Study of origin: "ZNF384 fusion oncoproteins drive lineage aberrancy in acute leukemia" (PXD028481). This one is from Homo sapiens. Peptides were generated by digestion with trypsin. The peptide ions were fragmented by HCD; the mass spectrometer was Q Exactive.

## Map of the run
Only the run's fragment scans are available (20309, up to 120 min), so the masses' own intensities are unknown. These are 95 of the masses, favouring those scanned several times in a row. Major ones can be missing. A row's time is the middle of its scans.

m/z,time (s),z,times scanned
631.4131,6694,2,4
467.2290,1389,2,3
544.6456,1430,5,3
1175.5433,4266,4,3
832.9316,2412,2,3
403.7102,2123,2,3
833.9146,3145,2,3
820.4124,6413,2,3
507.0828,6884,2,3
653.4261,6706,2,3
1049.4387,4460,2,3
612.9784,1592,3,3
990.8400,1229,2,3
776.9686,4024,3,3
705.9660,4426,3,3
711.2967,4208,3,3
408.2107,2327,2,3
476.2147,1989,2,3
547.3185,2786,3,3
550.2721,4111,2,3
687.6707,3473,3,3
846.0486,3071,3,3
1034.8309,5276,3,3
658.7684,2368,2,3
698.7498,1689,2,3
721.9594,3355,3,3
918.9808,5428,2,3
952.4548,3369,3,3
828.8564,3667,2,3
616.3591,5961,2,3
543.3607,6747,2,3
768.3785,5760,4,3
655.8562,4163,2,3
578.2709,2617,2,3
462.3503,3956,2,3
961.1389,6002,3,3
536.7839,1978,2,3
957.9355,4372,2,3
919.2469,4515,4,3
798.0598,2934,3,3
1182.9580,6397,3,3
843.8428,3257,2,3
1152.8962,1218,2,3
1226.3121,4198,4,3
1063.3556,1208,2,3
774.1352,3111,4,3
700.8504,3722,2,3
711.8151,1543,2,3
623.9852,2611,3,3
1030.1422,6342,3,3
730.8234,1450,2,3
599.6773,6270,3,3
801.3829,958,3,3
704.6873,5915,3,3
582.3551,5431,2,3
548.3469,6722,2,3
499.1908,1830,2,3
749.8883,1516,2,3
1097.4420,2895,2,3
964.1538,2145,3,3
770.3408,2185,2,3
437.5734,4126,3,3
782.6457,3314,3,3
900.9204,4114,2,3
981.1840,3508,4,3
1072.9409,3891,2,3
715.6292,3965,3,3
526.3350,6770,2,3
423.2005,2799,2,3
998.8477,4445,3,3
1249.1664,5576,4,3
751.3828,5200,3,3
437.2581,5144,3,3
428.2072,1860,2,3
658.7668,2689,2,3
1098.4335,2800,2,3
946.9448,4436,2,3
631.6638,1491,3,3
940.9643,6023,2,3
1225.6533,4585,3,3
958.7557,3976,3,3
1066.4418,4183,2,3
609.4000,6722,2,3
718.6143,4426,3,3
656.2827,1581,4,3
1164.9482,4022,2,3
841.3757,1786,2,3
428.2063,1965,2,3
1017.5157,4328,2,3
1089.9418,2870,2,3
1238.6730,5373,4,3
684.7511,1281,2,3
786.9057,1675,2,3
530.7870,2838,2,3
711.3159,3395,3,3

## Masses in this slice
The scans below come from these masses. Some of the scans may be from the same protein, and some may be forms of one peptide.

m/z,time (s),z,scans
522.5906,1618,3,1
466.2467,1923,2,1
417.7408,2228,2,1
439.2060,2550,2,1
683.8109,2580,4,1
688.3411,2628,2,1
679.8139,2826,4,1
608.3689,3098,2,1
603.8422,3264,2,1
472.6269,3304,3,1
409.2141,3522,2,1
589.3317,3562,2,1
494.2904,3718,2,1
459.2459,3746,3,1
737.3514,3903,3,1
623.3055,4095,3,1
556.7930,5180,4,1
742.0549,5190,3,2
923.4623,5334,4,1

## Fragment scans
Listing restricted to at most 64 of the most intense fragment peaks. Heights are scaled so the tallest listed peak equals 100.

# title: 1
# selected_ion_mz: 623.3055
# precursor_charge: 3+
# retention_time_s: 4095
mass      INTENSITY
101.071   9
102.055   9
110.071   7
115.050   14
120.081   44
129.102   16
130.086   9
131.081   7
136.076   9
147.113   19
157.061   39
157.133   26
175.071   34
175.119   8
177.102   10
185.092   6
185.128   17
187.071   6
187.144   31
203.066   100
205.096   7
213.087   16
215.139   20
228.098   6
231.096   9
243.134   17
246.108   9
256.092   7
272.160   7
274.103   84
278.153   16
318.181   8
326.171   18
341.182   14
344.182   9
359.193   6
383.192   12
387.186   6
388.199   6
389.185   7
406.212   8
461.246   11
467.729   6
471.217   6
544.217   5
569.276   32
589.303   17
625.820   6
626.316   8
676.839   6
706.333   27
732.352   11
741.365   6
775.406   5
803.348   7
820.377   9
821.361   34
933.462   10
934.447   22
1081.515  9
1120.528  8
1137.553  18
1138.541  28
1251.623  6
Peaks accounted for:
immonium Q	101.071
immonium E	102.055
immonium H	110.071
immonium F	120.081
y1-H2O+	129.102
y1-NH3+	130.086
immonium Y	136.076
y1+	147.113
internal AL-CO	157.133
a2+	175.071
internal GF-CO	177.102
internal AL	185.128
internal DA	187.071
internal TL-CO	187.144
b2+	203.066
internal GF	205.096
internal ET-H2O	213.087
internal TL	215.139
internal ET	231.096
internal LE	243.134
a3+	246.108
b3-H2O+	256.092
internal TLG	272.160
b3+	274.103
y2+	278.153
internal LGF	318.181
internal LET-H2O	326.171
internal LET	344.182
a4+	359.193
b4+	387.186
y3-H2O+	388.199
y3-NH3+	389.185
y3+	406.212
y4+	569.276
y10++	625.820
y5+	706.333
y12-NH3++	732.352
y6-NH3+	803.348
y6+	820.377
y7+	933.462
b9+	934.447
y9-NH3+	1120.528
y9+	1137.553
Peptide candidates:
#1 SDALETLGFLNHYQMK via the M+1 peak [fairly high, 90%]

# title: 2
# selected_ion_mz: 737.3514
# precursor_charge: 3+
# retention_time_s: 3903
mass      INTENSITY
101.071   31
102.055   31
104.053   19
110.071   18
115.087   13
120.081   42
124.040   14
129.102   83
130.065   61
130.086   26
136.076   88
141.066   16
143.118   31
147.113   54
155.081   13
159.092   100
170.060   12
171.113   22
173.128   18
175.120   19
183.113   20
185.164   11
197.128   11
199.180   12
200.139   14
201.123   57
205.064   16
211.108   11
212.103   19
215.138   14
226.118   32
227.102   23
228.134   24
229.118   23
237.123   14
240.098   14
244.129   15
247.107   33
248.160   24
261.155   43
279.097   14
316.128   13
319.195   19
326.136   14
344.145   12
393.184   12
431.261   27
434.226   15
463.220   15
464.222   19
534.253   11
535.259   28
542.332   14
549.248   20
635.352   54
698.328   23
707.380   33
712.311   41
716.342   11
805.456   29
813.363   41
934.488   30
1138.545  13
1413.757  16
Peaks accounted for:
immonium E	102.055
immonium M	104.053
immonium F	120.081
y1-H2O+	129.102
y1-NH3+	130.086
a2+	143.118
y1+	147.113
b2+	171.113
a3+	200.139
internal GPA	226.118
b3+	228.134
y2-NH3+	244.129
y2+	261.155
y4+	431.261
y6+	635.352
b8-H2O+	698.328
b8+	716.342
y8+	805.456
y11+	1138.545
Peptide candidates:
#1 GIGM[+15.9949]GNIGPAGMGM[+15.9949]EGIGFGINK [fairly high, 85%]

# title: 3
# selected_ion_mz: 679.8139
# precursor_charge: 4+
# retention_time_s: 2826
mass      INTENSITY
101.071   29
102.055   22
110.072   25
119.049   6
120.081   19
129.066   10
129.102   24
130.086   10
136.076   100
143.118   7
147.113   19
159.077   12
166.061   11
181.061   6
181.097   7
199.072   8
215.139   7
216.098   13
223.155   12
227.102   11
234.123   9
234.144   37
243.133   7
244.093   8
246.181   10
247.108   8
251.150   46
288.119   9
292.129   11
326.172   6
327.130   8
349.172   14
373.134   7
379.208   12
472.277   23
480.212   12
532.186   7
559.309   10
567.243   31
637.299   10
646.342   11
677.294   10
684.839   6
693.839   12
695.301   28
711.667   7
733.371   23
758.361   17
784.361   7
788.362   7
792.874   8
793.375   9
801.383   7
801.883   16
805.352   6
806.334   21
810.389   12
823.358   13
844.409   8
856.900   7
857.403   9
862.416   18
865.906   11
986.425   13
Peaks accounted for:
immonium Q	101.071
immonium E	102.055
y1-H2O+	129.102
y1-NH3+	130.086
immonium Y	136.076
y1+	147.113
b2+	159.077
internal EL-CO	215.139
internal SQ	216.098
y2+	234.144
internal EL	243.133
internal NE	244.093
b3+	288.119
internal QY	292.129
y3+	349.172
internal NEE	373.134
y4+	480.212
b5+	532.186
y5+	567.243
b11++	637.299
y6-H2O+	677.294
b12-H2O++	684.839
b12++	693.839
y6+	695.301
b13++	758.361
b14-H2O++	792.874
b14-H2O++ isotope	793.375
b14++	801.883
y7-H2O+	805.352
y7-NH3+	806.334
y7+	823.358
b15-H2O++	856.900
b15-NH3++	857.403
b15++	865.906
y8+	986.425
Peptide candidates:
#1 TGEEDKKINEELESQYQQSMDSK [high, 99%]

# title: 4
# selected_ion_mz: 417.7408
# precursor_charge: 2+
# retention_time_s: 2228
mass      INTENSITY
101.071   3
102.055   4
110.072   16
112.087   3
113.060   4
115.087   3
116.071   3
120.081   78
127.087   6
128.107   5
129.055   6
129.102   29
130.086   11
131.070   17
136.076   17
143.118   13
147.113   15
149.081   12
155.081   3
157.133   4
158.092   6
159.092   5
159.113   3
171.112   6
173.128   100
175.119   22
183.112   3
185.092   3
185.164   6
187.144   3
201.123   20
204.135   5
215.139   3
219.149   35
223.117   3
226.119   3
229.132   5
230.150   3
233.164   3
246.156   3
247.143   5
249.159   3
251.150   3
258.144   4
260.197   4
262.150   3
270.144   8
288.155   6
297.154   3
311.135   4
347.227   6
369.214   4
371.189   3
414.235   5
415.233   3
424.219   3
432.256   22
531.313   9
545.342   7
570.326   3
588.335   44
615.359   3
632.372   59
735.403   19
Peaks accounted for:
immonium F	120.081
y1-H2O+	129.102
y1-NH3+	130.086
y1+	147.113
a2+	219.149
b2-H2O+	229.132
b2+	247.143
y2+	260.197
y3+	347.227
y5+	531.313
y6-H2O+	570.326
y6+	588.335
y7+	735.403
Peptide candidates:
#1 VFGPSSLK [high, 99%]
Likely co-fragmented peptide: SISISVAR, charge 2, m/z 416.75; its peaks: y1+ 175.119, b2+ 201.123, y2+ 246.156, b3+ 288.155, y4+ 432.256, y5+ 545.342, y6+ 632.372

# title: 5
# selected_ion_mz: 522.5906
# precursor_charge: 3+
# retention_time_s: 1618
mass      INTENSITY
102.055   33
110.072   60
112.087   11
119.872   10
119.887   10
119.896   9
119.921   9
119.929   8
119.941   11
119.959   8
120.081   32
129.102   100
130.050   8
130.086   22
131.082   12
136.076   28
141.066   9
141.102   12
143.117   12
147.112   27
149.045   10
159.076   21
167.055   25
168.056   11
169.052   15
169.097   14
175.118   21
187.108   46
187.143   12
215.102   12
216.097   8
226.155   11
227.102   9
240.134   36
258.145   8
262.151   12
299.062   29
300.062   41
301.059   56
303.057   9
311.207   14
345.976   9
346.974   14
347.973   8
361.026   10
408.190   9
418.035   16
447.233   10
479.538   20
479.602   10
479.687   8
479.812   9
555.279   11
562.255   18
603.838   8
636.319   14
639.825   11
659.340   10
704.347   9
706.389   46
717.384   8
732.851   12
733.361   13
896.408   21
Peaks accounted for:
immonium E	102.055
immonium R-NH3	112.087
y1-H2O+	129.102
y1-NH3+	130.086
a2+	131.082
immonium Y	136.076
b2-H2O+	141.066
y1+	147.112
b2+	159.076
y5+	555.279
y11++	639.825
y12++	704.347
y13++	732.851
Peptide candidates:
#1 TGENLRPQN[+0.9840]GSTYK [medium, 75%]
#2 TGEN[+0.9840]LRPQNGSTYK [very low, 5%]
The fragments leave the site open.

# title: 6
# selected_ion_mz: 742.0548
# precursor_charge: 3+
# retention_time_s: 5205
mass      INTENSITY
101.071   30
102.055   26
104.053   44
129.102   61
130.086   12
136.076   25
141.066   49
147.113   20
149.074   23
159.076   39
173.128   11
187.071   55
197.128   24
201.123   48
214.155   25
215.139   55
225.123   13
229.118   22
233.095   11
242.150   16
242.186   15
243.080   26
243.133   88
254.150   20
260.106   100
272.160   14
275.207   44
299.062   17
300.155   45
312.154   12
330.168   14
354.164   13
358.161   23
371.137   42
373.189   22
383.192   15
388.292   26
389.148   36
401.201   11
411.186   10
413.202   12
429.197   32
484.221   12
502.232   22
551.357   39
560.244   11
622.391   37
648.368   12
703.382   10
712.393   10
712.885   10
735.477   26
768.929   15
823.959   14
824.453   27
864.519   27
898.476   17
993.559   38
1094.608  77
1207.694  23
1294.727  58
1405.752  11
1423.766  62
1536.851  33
Peaks accounted for:
immonium Q	101.071
immonium E	102.055
immonium M	104.053
y1-H2O+	129.102
y1-NH3+	130.086
immonium Y	136.076
y1+	147.113
a2+	159.076
internal SL-CO	173.128
b2+	187.071
internal LT-H2O	197.128
internal SL	201.123
internal QI-CO	214.155
internal LT	215.139
internal LE-H2O	225.123
internal DL	229.118
internal QI	242.150
internal LK	242.186
internal LE	243.133
internal MQ	260.106
a3+	272.160
y2+	275.207
b3+	300.155
internal IES-H2O	312.154
internal IES	330.168
internal DLE	358.161
internal EMQ-H2O	371.137
internal MQI	373.189
y3+	388.292
internal EMQ	389.148
a4+	401.201
b4-H2O+	411.186
b4+	429.197
internal LEMQ	502.232
y4+	551.357
b5+	560.244
y5+	622.391
y12-H2O++	703.382
y12++	712.393
y6+	735.477
y13++	768.929
y14-H2O++	823.959
y14-NH3++	824.453
y7+	864.519
y15++	898.476
y8+	993.559
y9+	1094.608
y10+	1207.694
y11+	1294.727
y12-H2O+	1405.752
y12+	1423.766
y13+	1536.851
Peptide candidates:
#1 ADLEMQIESLTEELAYLKK [high, 99%]

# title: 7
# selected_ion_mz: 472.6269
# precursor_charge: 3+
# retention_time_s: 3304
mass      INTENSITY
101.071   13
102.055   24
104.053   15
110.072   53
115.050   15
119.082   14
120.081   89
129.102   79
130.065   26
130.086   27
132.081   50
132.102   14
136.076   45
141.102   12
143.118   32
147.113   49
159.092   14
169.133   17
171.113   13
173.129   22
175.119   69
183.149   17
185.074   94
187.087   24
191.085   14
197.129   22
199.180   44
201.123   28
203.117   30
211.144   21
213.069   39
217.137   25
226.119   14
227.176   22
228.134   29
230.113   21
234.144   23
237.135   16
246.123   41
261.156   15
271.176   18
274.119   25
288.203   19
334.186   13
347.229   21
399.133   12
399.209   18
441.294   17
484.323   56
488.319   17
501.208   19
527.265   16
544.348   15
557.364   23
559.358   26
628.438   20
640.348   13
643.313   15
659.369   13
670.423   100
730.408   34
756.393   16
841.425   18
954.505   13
Peaks accounted for:
immonium H	110.072
y1-H2O+	129.102
y1-NH3+	130.086
y1+	147.113
a2+	183.149
b2+	211.144
y2+	234.144
y3+	347.229
y5+	557.364
Peptide candidates:
#1 LPVHVVVDPILSK [fairly high, 90%]

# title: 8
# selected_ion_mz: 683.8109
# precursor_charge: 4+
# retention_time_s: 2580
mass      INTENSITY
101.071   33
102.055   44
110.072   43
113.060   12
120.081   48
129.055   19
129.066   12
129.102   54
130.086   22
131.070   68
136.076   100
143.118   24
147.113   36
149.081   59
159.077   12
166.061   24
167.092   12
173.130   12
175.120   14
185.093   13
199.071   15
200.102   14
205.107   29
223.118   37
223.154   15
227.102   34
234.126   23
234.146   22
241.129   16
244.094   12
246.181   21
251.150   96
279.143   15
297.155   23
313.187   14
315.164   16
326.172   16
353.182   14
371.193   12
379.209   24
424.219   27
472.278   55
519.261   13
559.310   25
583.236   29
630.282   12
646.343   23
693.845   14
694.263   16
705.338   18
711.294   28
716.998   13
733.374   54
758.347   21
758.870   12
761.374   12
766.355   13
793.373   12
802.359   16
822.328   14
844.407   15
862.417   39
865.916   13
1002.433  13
Against scan 3, the neutral mass is about 15.99 Da heavier. Recurring here: that scan's b2+, b12++, b15++, y1+ and y2+. Shifted by that mass: scan 3's y5+ to 583.236, y6+ to 711.294, y8+ to 1002.433.
Peaks accounted for:
immonium Q	101.071
immonium E	102.055
y1-H2O+	129.102
y1-NH3+	130.086
immonium Y	136.076
y1+	147.113
b2+	159.077
y2+	234.146
y5+	583.236
b12++	693.845
y6-NH3+	694.263
y6+	711.294
b14-NH3++	793.373
y7-NH3+	822.328
b15++	865.916
y8+	1002.433
Peptide candidates:
#1 TGEEDKKINEELESQYQQSM[+15.9949]DSK [fairly high, 90%]

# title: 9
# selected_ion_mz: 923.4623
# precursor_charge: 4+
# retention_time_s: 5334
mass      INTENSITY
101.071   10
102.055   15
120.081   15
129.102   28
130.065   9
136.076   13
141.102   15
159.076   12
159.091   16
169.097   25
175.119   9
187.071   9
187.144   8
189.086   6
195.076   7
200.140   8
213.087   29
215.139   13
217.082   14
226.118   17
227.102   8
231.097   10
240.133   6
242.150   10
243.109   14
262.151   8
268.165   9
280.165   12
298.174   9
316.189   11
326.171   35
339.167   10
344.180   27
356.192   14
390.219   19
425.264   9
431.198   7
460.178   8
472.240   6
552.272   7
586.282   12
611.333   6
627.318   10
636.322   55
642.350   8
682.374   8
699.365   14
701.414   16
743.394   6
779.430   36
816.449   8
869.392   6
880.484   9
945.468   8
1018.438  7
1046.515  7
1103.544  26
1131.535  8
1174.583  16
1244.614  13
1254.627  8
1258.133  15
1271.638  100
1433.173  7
Peaks accounted for:
immonium Q	101.071
a1+	102.055
immonium F	120.081
immonium Y	136.076
internal PA-CO	141.102
internal GT	159.076
internal PA	169.097
y1+	175.119
internal AD	187.071
internal TI-CO	187.144
b2-H2O+	213.087
internal TI	215.139
internal PAG	226.118
b2+	231.097
internal IQ	242.150
internal QN	243.109
a3+	316.189
b3-H2O+	326.171
b3+	344.180
internal IQN	356.192
y3+	425.264
b4+	472.240
y9++	552.272
b5+	586.282
y11-H2O++	627.318
y11++	636.322
b6+	699.365
y5+	701.414
y7+	945.468
y8+	1046.515
y9+	1103.544
y10+	1174.583
y23++	1258.133
y11+	1271.638
Peptide candidates:
#1 [+42.0106]-STIQNLQSFDPFADATKGDDLLPAGTEDYIHIR [fairly high, 90%]

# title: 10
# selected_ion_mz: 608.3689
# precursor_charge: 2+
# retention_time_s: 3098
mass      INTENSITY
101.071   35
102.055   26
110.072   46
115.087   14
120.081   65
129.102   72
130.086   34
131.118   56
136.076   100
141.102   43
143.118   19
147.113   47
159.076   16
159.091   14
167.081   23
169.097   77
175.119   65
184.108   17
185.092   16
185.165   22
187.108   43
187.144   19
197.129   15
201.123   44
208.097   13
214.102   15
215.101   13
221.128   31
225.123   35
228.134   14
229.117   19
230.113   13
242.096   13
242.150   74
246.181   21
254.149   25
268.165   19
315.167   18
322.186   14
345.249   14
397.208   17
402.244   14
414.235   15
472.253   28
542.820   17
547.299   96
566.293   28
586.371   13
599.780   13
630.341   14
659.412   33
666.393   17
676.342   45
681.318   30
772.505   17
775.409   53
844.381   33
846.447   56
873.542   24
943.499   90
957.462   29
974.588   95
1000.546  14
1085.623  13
Peaks accounted for:
immonium Q	101.071
y1-H2O+	129.102
y1-NH3+	130.086
y1+	147.113
b2-NH3+	225.123
b2+	242.150
y2+	246.181
internal LSN	315.167
y3+	345.249
internal SNLV	414.235
y10-H2O++	542.820
y6+	659.412
y8+	873.542
y9+	974.588
y10-NH3+	1085.623
Peptide candidates:
#1 IQTTLSNLVVK [high, 99%]

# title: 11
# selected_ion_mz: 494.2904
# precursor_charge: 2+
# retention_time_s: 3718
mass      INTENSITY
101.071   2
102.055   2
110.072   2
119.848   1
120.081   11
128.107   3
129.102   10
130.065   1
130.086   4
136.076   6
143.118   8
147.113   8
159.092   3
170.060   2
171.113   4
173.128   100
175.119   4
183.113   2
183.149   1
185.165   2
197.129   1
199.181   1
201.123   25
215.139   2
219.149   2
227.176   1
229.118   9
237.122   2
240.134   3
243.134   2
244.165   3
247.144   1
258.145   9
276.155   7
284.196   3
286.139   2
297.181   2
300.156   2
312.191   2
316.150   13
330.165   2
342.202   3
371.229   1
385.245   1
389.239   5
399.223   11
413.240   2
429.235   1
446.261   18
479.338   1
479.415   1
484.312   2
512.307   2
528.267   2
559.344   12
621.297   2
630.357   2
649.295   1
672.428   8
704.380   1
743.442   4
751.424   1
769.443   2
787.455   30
Peaks accounted for:
immonium E	102.055
y1-H2O+	129.102
y1-NH3+	130.086
internal LG-CO	143.118
y1+	147.113
internal LG	171.113
a2+	173.128
b2-H2O+	183.113
internal LL-CO	199.181
b2+	201.123
internal LE-CO	215.139
internal LL	227.176
internal LD	229.118
internal LE	243.134
y2-H2O+	258.145
y2+	276.155
internal LLG	284.196
internal GLE	300.156
b3+	316.150
internal LDL	342.202
y3-H2O+	371.229
y3+	389.239
internal DLLG	399.223
internal LGLE	413.240
b4+	429.235
y4+	446.261
y5+	559.344
y6+	672.428
y7-H2O+	769.443
y7+	787.455
Peptide candidates:
#1 SLDLLGLEK [high, 99%]

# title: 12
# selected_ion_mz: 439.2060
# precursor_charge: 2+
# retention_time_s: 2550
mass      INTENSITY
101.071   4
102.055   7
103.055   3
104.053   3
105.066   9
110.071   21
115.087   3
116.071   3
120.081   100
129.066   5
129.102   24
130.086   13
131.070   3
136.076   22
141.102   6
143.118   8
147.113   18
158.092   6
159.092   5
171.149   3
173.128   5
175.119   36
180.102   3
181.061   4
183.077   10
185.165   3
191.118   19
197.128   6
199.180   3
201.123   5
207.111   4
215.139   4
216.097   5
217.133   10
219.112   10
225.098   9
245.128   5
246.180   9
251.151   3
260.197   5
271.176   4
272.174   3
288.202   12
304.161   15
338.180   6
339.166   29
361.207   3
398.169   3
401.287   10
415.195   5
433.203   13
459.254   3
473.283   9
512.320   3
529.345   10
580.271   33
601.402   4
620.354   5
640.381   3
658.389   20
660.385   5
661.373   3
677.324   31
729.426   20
Peaks accounted for:
a1+	102.055
immonium F	120.081
y1-NH3+	158.092
y1+	175.119
b2-H2O+	183.077
internal PF-CO	217.133
internal PF	245.128
y2+	304.161
y5++	339.166
y3-H2O+	415.195
y3+	433.203
y4+	580.271
y5+	677.324
Peptide candidates:
#1 [+42.0106]-SAPFEER [high, 99%]

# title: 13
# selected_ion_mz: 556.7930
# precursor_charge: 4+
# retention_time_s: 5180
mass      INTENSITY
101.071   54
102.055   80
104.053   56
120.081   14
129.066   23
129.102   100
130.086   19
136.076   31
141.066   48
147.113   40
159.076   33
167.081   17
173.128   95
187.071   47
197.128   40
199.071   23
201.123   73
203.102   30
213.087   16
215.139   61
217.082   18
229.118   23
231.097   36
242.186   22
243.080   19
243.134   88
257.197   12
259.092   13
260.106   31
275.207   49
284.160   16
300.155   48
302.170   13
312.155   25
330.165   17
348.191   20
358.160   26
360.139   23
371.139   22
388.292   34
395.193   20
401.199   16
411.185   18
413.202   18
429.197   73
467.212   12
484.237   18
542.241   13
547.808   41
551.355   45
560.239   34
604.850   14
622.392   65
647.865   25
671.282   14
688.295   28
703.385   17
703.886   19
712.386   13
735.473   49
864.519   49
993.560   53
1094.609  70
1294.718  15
Same neutral mass as scan 6, at another charge and at about the same time. Recurring here: that scan's y4+, y5+, y6+, y7+, y8+, y9+, y11+ and y12++.
Peaks accounted for:
immonium Q	101.071
immonium E	102.055
immonium M	104.053
y1-H2O+	129.102
y1-NH3+	130.086
immonium Y	136.076
y1+	147.113
a2+	159.076
internal SL-CO	173.128
b2+	187.071
internal LT-H2O	197.128
internal ES-H2O	199.071
internal SL	201.123
internal TE-CO	203.102
internal TE-H2O	213.087
internal LT	215.139
internal ES	217.082
internal DL	229.118
internal TE	231.097
internal LK	242.186
internal LE	243.134
y2-H2O+	257.197
internal EE	259.092
internal MQ	260.106
y2+	275.207
internal SLT-H2O	284.160
b3+	300.155
internal SLT	302.170
internal IES-H2O	312.155
internal IES	330.165
internal LAY	348.191
internal DLE	358.160
internal TEE	360.139
y3+	388.292
a4+	401.199
b4-H2O+	411.185
b4+	429.197
y9++	547.808
y4+	551.355
b5+	560.239
y5+	622.392
y11++	647.865
b6+	688.295
y12-H2O++	703.385
y12-H2O++ isotope	703.886
y12++	712.386
y6+	735.473
y7+	864.519
y8+	993.560
y9+	1094.609
y11+	1294.718
Peptide candidates:
#1 ADLEMQIESLTEELAYLKK [high, 99%]

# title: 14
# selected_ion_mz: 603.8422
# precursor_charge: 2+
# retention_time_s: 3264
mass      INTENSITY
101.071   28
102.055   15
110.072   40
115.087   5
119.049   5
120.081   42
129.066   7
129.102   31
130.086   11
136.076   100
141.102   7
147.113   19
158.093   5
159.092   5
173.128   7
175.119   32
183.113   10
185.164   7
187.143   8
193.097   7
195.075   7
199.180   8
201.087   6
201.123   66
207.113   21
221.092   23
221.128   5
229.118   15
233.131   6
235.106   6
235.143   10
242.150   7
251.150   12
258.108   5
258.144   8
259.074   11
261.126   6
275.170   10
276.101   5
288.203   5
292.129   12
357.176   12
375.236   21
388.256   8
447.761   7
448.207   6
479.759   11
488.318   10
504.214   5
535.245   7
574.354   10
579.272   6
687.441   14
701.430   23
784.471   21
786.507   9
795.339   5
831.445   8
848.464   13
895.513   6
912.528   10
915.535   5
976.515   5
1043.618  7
Peaks accounted for:
immonium Q	101.071
immonium E	102.055
y1-H2O+	129.102
y1-NH3+	130.086
immonium Y	136.076
y1+	147.113
a2+	193.097
b2+	221.092
internal GAE	258.108
y2-NH3+	258.144
y2+	275.170
b3+	292.129
internal GAEV	357.176
y3+	388.256
y5+	574.354
y6+	687.441
y7+	786.507
y10+	1043.618
Peptide candidates:
#1 YGAEVISVLQK [high, 99%]

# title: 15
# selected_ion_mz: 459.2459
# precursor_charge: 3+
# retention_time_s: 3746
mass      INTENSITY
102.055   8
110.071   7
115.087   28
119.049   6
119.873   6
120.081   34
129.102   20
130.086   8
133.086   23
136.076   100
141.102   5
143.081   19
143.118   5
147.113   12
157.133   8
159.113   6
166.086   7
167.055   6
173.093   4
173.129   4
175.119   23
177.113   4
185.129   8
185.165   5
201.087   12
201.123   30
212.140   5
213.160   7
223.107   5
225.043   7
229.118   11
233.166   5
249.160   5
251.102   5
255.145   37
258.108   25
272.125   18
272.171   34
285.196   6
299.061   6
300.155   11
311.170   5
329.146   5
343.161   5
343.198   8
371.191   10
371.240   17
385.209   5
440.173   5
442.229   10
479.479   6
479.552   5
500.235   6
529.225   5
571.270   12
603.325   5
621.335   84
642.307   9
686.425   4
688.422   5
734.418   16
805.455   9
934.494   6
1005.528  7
Peaks accounted for:
immonium E	102.055
a2+	115.087
immonium Y	136.076
b2+	143.081
internal IA-CO	157.133
internal AE-CO	173.093
y1+	175.119
internal IA	185.129
internal AE	201.087
internal DI-CO	201.123
internal YS-CO	223.107
internal DI	229.118
internal YS	251.102
y2-NH3+	255.145
b3+	258.108
internal AEA	272.125
y2+	272.171
internal ADI	300.155
y5++	311.170
a4+	343.198
b4+	371.191
y3+	371.240
internal IAEA	385.209
b5+	442.229
b6+	571.270
y5-H2O+	603.325
y5+	621.335
b7+	642.307
y6+	734.418
y7+	805.455
y8+	934.494
y9+	1005.528
Peptide candidates:
#1 AADIAEALYSVPR [high, 99%]

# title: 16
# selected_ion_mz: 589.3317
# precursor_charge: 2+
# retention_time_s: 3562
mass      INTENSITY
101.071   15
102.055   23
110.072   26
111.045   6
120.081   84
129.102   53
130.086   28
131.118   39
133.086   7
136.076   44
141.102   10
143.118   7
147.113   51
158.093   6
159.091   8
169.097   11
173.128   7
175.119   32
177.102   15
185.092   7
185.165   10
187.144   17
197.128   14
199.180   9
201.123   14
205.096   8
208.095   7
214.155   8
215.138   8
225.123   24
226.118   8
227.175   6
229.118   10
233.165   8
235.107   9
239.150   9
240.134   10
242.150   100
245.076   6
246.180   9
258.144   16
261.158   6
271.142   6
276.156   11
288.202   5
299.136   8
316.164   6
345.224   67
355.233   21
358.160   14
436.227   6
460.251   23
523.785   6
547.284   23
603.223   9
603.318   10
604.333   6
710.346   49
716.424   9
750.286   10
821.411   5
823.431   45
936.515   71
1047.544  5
Peaks accounted for:
immonium Q	101.071
immonium Y	136.076
y1-NH3+	158.093
y1+	175.119
internal LL-CO	199.180
a2+	214.155
b2-NH3+	225.123
internal LL	227.175
b2+	242.150
y2+	288.202
y3+	345.224
b3+	355.233
y4+	460.251
y9-H2O++	523.785
y5+	547.284
y6+	710.346
y7+	823.431
y8+	936.515
y9-NH3+	1047.544
Peptide candidates:
#1 LQLLYSN[+0.9840]GIR [high, 99%]

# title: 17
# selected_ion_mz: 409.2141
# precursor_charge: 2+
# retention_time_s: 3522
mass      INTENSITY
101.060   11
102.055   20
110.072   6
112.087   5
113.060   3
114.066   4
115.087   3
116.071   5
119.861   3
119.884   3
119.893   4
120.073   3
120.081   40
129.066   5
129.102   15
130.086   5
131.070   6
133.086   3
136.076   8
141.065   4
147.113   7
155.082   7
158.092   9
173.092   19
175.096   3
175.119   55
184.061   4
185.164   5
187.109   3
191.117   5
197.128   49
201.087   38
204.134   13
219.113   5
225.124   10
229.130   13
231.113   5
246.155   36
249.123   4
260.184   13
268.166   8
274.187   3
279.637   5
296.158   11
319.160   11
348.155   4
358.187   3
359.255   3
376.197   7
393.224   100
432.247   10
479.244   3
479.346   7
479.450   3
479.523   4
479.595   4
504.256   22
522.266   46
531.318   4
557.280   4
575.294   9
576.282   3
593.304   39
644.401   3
Peaks accounted for:
immonium E	102.055
immonium R-NH3	112.087
immonium F	120.081
y1-NH3+	158.092
internal AE-CO	173.092
y1+	175.119
internal FA-CO	191.117
a2+	197.128
internal AE	201.087
internal FA	219.113
b2+	225.124
y2-NH3+	229.130
y2+	246.155
a3+	268.166
b3+	296.158
internal AEF	348.155
y3-NH3+	376.197
y3+	393.224
y4-H2O+	504.256
y4+	522.266
y5-H2O+	575.294
y5-NH3+	576.282
y5+	593.304
Peptide candidates:
#1 [-17.0265]-QLAEFAR [high, 99%]

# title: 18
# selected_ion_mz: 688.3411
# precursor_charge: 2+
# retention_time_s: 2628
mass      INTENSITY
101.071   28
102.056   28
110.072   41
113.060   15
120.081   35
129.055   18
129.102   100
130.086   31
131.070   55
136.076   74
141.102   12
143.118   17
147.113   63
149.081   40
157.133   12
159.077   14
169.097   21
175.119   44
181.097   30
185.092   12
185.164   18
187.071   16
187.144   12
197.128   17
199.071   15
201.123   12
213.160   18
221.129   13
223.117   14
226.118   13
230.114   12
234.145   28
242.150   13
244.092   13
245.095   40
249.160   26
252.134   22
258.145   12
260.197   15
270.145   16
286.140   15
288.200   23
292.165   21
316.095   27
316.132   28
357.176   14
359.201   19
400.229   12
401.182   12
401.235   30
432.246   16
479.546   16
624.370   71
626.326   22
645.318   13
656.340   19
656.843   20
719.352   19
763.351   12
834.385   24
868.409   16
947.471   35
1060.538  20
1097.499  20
Peaks accounted for:
immonium E	102.056
y1-H2O+	129.102
y1-NH3+	130.086
y1+	147.113
b2-CH4SO+	181.097
y2+	234.145
b2+	245.095
b3-CH4SO+	252.134
b3+	316.132
prec-CH4SO++	656.340
prec-CH4SO++ isotope	656.843
y7+	719.352
y8+	834.385
y9+	947.471
Peptide candidates:
#1 M[+15.9949]PAILDGEEAVSK [high, 99%]

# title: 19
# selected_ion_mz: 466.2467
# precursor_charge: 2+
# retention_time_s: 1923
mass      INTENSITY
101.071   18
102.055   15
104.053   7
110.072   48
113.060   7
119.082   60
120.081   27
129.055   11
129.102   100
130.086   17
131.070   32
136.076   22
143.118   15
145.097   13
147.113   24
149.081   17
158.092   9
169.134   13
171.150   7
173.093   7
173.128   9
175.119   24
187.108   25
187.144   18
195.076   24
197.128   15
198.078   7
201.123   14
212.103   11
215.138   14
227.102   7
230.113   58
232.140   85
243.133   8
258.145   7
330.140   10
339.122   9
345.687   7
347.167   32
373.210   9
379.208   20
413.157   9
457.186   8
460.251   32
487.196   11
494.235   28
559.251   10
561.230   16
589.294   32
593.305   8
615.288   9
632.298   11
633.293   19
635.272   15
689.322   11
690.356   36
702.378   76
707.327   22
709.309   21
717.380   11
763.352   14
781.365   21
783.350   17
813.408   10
Peaks accounted for:
immonium Q	101.071
immonium E	102.055
y1-NH3+	158.092
y1+	175.119
b2-H2O+	212.103
b2+	230.113
y2+	232.140
y3-NH3+	330.140
y3+	347.167
y4+	460.251
y5+	589.294
y6+	702.378
y7-NH3+	813.408
Peptide candidates:
#1 TQLEIN[+0.9840]GR [high, 99%]

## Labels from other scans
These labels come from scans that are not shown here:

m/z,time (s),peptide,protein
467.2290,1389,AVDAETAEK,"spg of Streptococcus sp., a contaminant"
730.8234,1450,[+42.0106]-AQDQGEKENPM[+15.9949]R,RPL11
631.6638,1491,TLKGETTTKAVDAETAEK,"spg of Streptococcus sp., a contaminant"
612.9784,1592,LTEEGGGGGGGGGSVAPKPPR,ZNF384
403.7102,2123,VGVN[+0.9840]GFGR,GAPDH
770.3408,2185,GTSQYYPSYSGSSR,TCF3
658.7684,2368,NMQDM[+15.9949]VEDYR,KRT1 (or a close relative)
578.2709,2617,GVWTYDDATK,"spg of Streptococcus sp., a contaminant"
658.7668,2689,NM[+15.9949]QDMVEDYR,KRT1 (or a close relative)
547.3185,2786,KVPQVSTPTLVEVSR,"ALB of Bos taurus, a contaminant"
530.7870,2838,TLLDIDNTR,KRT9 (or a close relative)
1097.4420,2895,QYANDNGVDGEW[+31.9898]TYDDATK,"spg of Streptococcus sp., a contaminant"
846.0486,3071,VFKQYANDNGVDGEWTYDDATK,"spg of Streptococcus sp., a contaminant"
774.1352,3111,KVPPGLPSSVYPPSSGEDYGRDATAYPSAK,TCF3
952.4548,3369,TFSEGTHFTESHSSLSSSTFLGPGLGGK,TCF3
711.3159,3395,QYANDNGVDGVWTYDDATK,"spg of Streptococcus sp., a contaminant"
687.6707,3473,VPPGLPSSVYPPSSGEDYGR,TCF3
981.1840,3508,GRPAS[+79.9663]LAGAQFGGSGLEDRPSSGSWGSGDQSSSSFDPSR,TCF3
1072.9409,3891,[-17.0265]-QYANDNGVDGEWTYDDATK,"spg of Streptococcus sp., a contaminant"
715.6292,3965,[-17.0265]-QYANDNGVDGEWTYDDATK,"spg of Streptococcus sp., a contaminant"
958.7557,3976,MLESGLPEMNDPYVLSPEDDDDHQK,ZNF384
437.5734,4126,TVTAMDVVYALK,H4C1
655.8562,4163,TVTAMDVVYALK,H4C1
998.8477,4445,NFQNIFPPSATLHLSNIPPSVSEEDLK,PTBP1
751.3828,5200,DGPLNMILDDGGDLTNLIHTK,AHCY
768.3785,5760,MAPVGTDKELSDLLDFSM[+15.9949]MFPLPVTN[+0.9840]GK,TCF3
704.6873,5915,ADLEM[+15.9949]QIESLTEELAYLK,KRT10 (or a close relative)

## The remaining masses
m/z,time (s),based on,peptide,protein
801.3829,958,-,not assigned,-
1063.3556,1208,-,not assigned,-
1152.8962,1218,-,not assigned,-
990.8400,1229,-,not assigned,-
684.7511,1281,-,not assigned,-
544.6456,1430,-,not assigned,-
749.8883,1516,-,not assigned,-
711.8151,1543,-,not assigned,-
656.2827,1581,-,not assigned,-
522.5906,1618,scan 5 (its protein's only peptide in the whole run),TGENLRPQN[+0.9840]GSTYK (site uncertain),CASZ1 (rests on one peptide)
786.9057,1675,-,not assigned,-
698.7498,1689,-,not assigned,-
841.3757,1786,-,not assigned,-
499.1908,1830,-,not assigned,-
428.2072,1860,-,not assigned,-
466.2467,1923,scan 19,TQLEIN[+0.9840]GR,MBNL1 (or a close relative)
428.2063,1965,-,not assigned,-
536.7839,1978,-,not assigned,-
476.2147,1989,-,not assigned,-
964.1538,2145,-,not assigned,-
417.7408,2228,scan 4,VFGPSSLK,RLF
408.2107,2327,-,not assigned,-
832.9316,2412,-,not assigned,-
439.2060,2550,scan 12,[+42.0106]-SAPFEER,NUDCD2
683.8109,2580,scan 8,TGEEDKKINEELESQYQQSM[+15.9949]DSK,SMAP
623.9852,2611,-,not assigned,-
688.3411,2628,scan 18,M[+15.9949]PAILDGEEAVSK,HMCES
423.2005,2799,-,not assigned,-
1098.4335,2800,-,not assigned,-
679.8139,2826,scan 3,TGEEDKKINEELESQYQQSMDSK,SMAP
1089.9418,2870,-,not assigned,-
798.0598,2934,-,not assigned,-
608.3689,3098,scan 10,IQTTLSNLVVK,MCM10
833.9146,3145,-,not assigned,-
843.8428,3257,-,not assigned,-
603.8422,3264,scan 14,YGAEVISVLQK,BLM
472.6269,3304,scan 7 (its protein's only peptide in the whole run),LPVHVVVDPILSK,RAD54L (rests on one peptide)
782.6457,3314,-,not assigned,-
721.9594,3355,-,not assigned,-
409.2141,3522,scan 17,[-17.0265]-QLAEFAR,YY1 (or a close relative)
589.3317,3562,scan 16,LQLLYSN[+0.9840]GIR,EBF1
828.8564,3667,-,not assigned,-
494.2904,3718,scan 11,SLDLLGLEK,TDP2
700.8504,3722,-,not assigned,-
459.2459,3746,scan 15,AADIAEALYSVPR,EBF1 (or a close relative)
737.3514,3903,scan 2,GIGM[+15.9949]GNIGPAGMGM[+15.9949]EGIGFGINK,HNRNPM
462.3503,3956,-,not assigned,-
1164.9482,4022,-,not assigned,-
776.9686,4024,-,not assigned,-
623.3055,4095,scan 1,SDALETLGFLNHYQMK via the M+1 peak,HNRNPL
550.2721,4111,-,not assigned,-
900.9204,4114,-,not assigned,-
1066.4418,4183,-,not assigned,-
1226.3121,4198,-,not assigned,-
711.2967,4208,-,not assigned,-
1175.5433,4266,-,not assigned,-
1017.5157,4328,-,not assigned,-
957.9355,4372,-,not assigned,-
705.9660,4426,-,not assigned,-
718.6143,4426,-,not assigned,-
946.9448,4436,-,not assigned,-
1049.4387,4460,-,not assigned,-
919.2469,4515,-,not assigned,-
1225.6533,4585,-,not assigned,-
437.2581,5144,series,"probably an ethoxylated polymer, in a series with steps of C2H4O",-
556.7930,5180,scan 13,ADLEMQIESLTEELAYLKK,KRT10 (or a close relative)
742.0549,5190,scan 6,ADLEMQIESLTEELAYLKK,KRT10 (or a close relative)
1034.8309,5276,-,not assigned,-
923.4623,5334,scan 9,[+42.0106]-STIQNLQSFDPFADATKGDDLLPAGTEDYIHIR,EIF1B
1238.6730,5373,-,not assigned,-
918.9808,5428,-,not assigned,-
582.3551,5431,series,"probably an ethoxylated polymer, in a series with steps of C2H4O",-
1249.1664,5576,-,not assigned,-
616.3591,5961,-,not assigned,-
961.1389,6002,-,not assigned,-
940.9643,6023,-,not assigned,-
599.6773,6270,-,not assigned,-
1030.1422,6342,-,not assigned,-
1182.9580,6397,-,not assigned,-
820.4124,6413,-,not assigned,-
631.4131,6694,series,"probably an ethoxylated polymer, in a series with steps of C2H4O",-
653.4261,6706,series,"probably an ethoxylated polymer, in a series with steps of C2H4O",-
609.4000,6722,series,"probably an ethoxylated polymer, in a series with steps of C2H4O",-
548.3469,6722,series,"probably an ethoxylated polymer, in a series with steps of C2H4O",-
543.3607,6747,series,"probably an ethoxylated polymer, in a series with steps of C2H4O",-
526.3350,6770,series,"probably an ethoxylated polymer, in a series with steps of C2H4O",-
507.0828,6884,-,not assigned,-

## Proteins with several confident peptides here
- Scans 15 and 16: 2 peptides of Transcription factor COE1 (EBF1, Q9UH73). These scans cover residues 112-121 and 404-416 of its 591 residues. 1 of the peptides could also come from a close relative.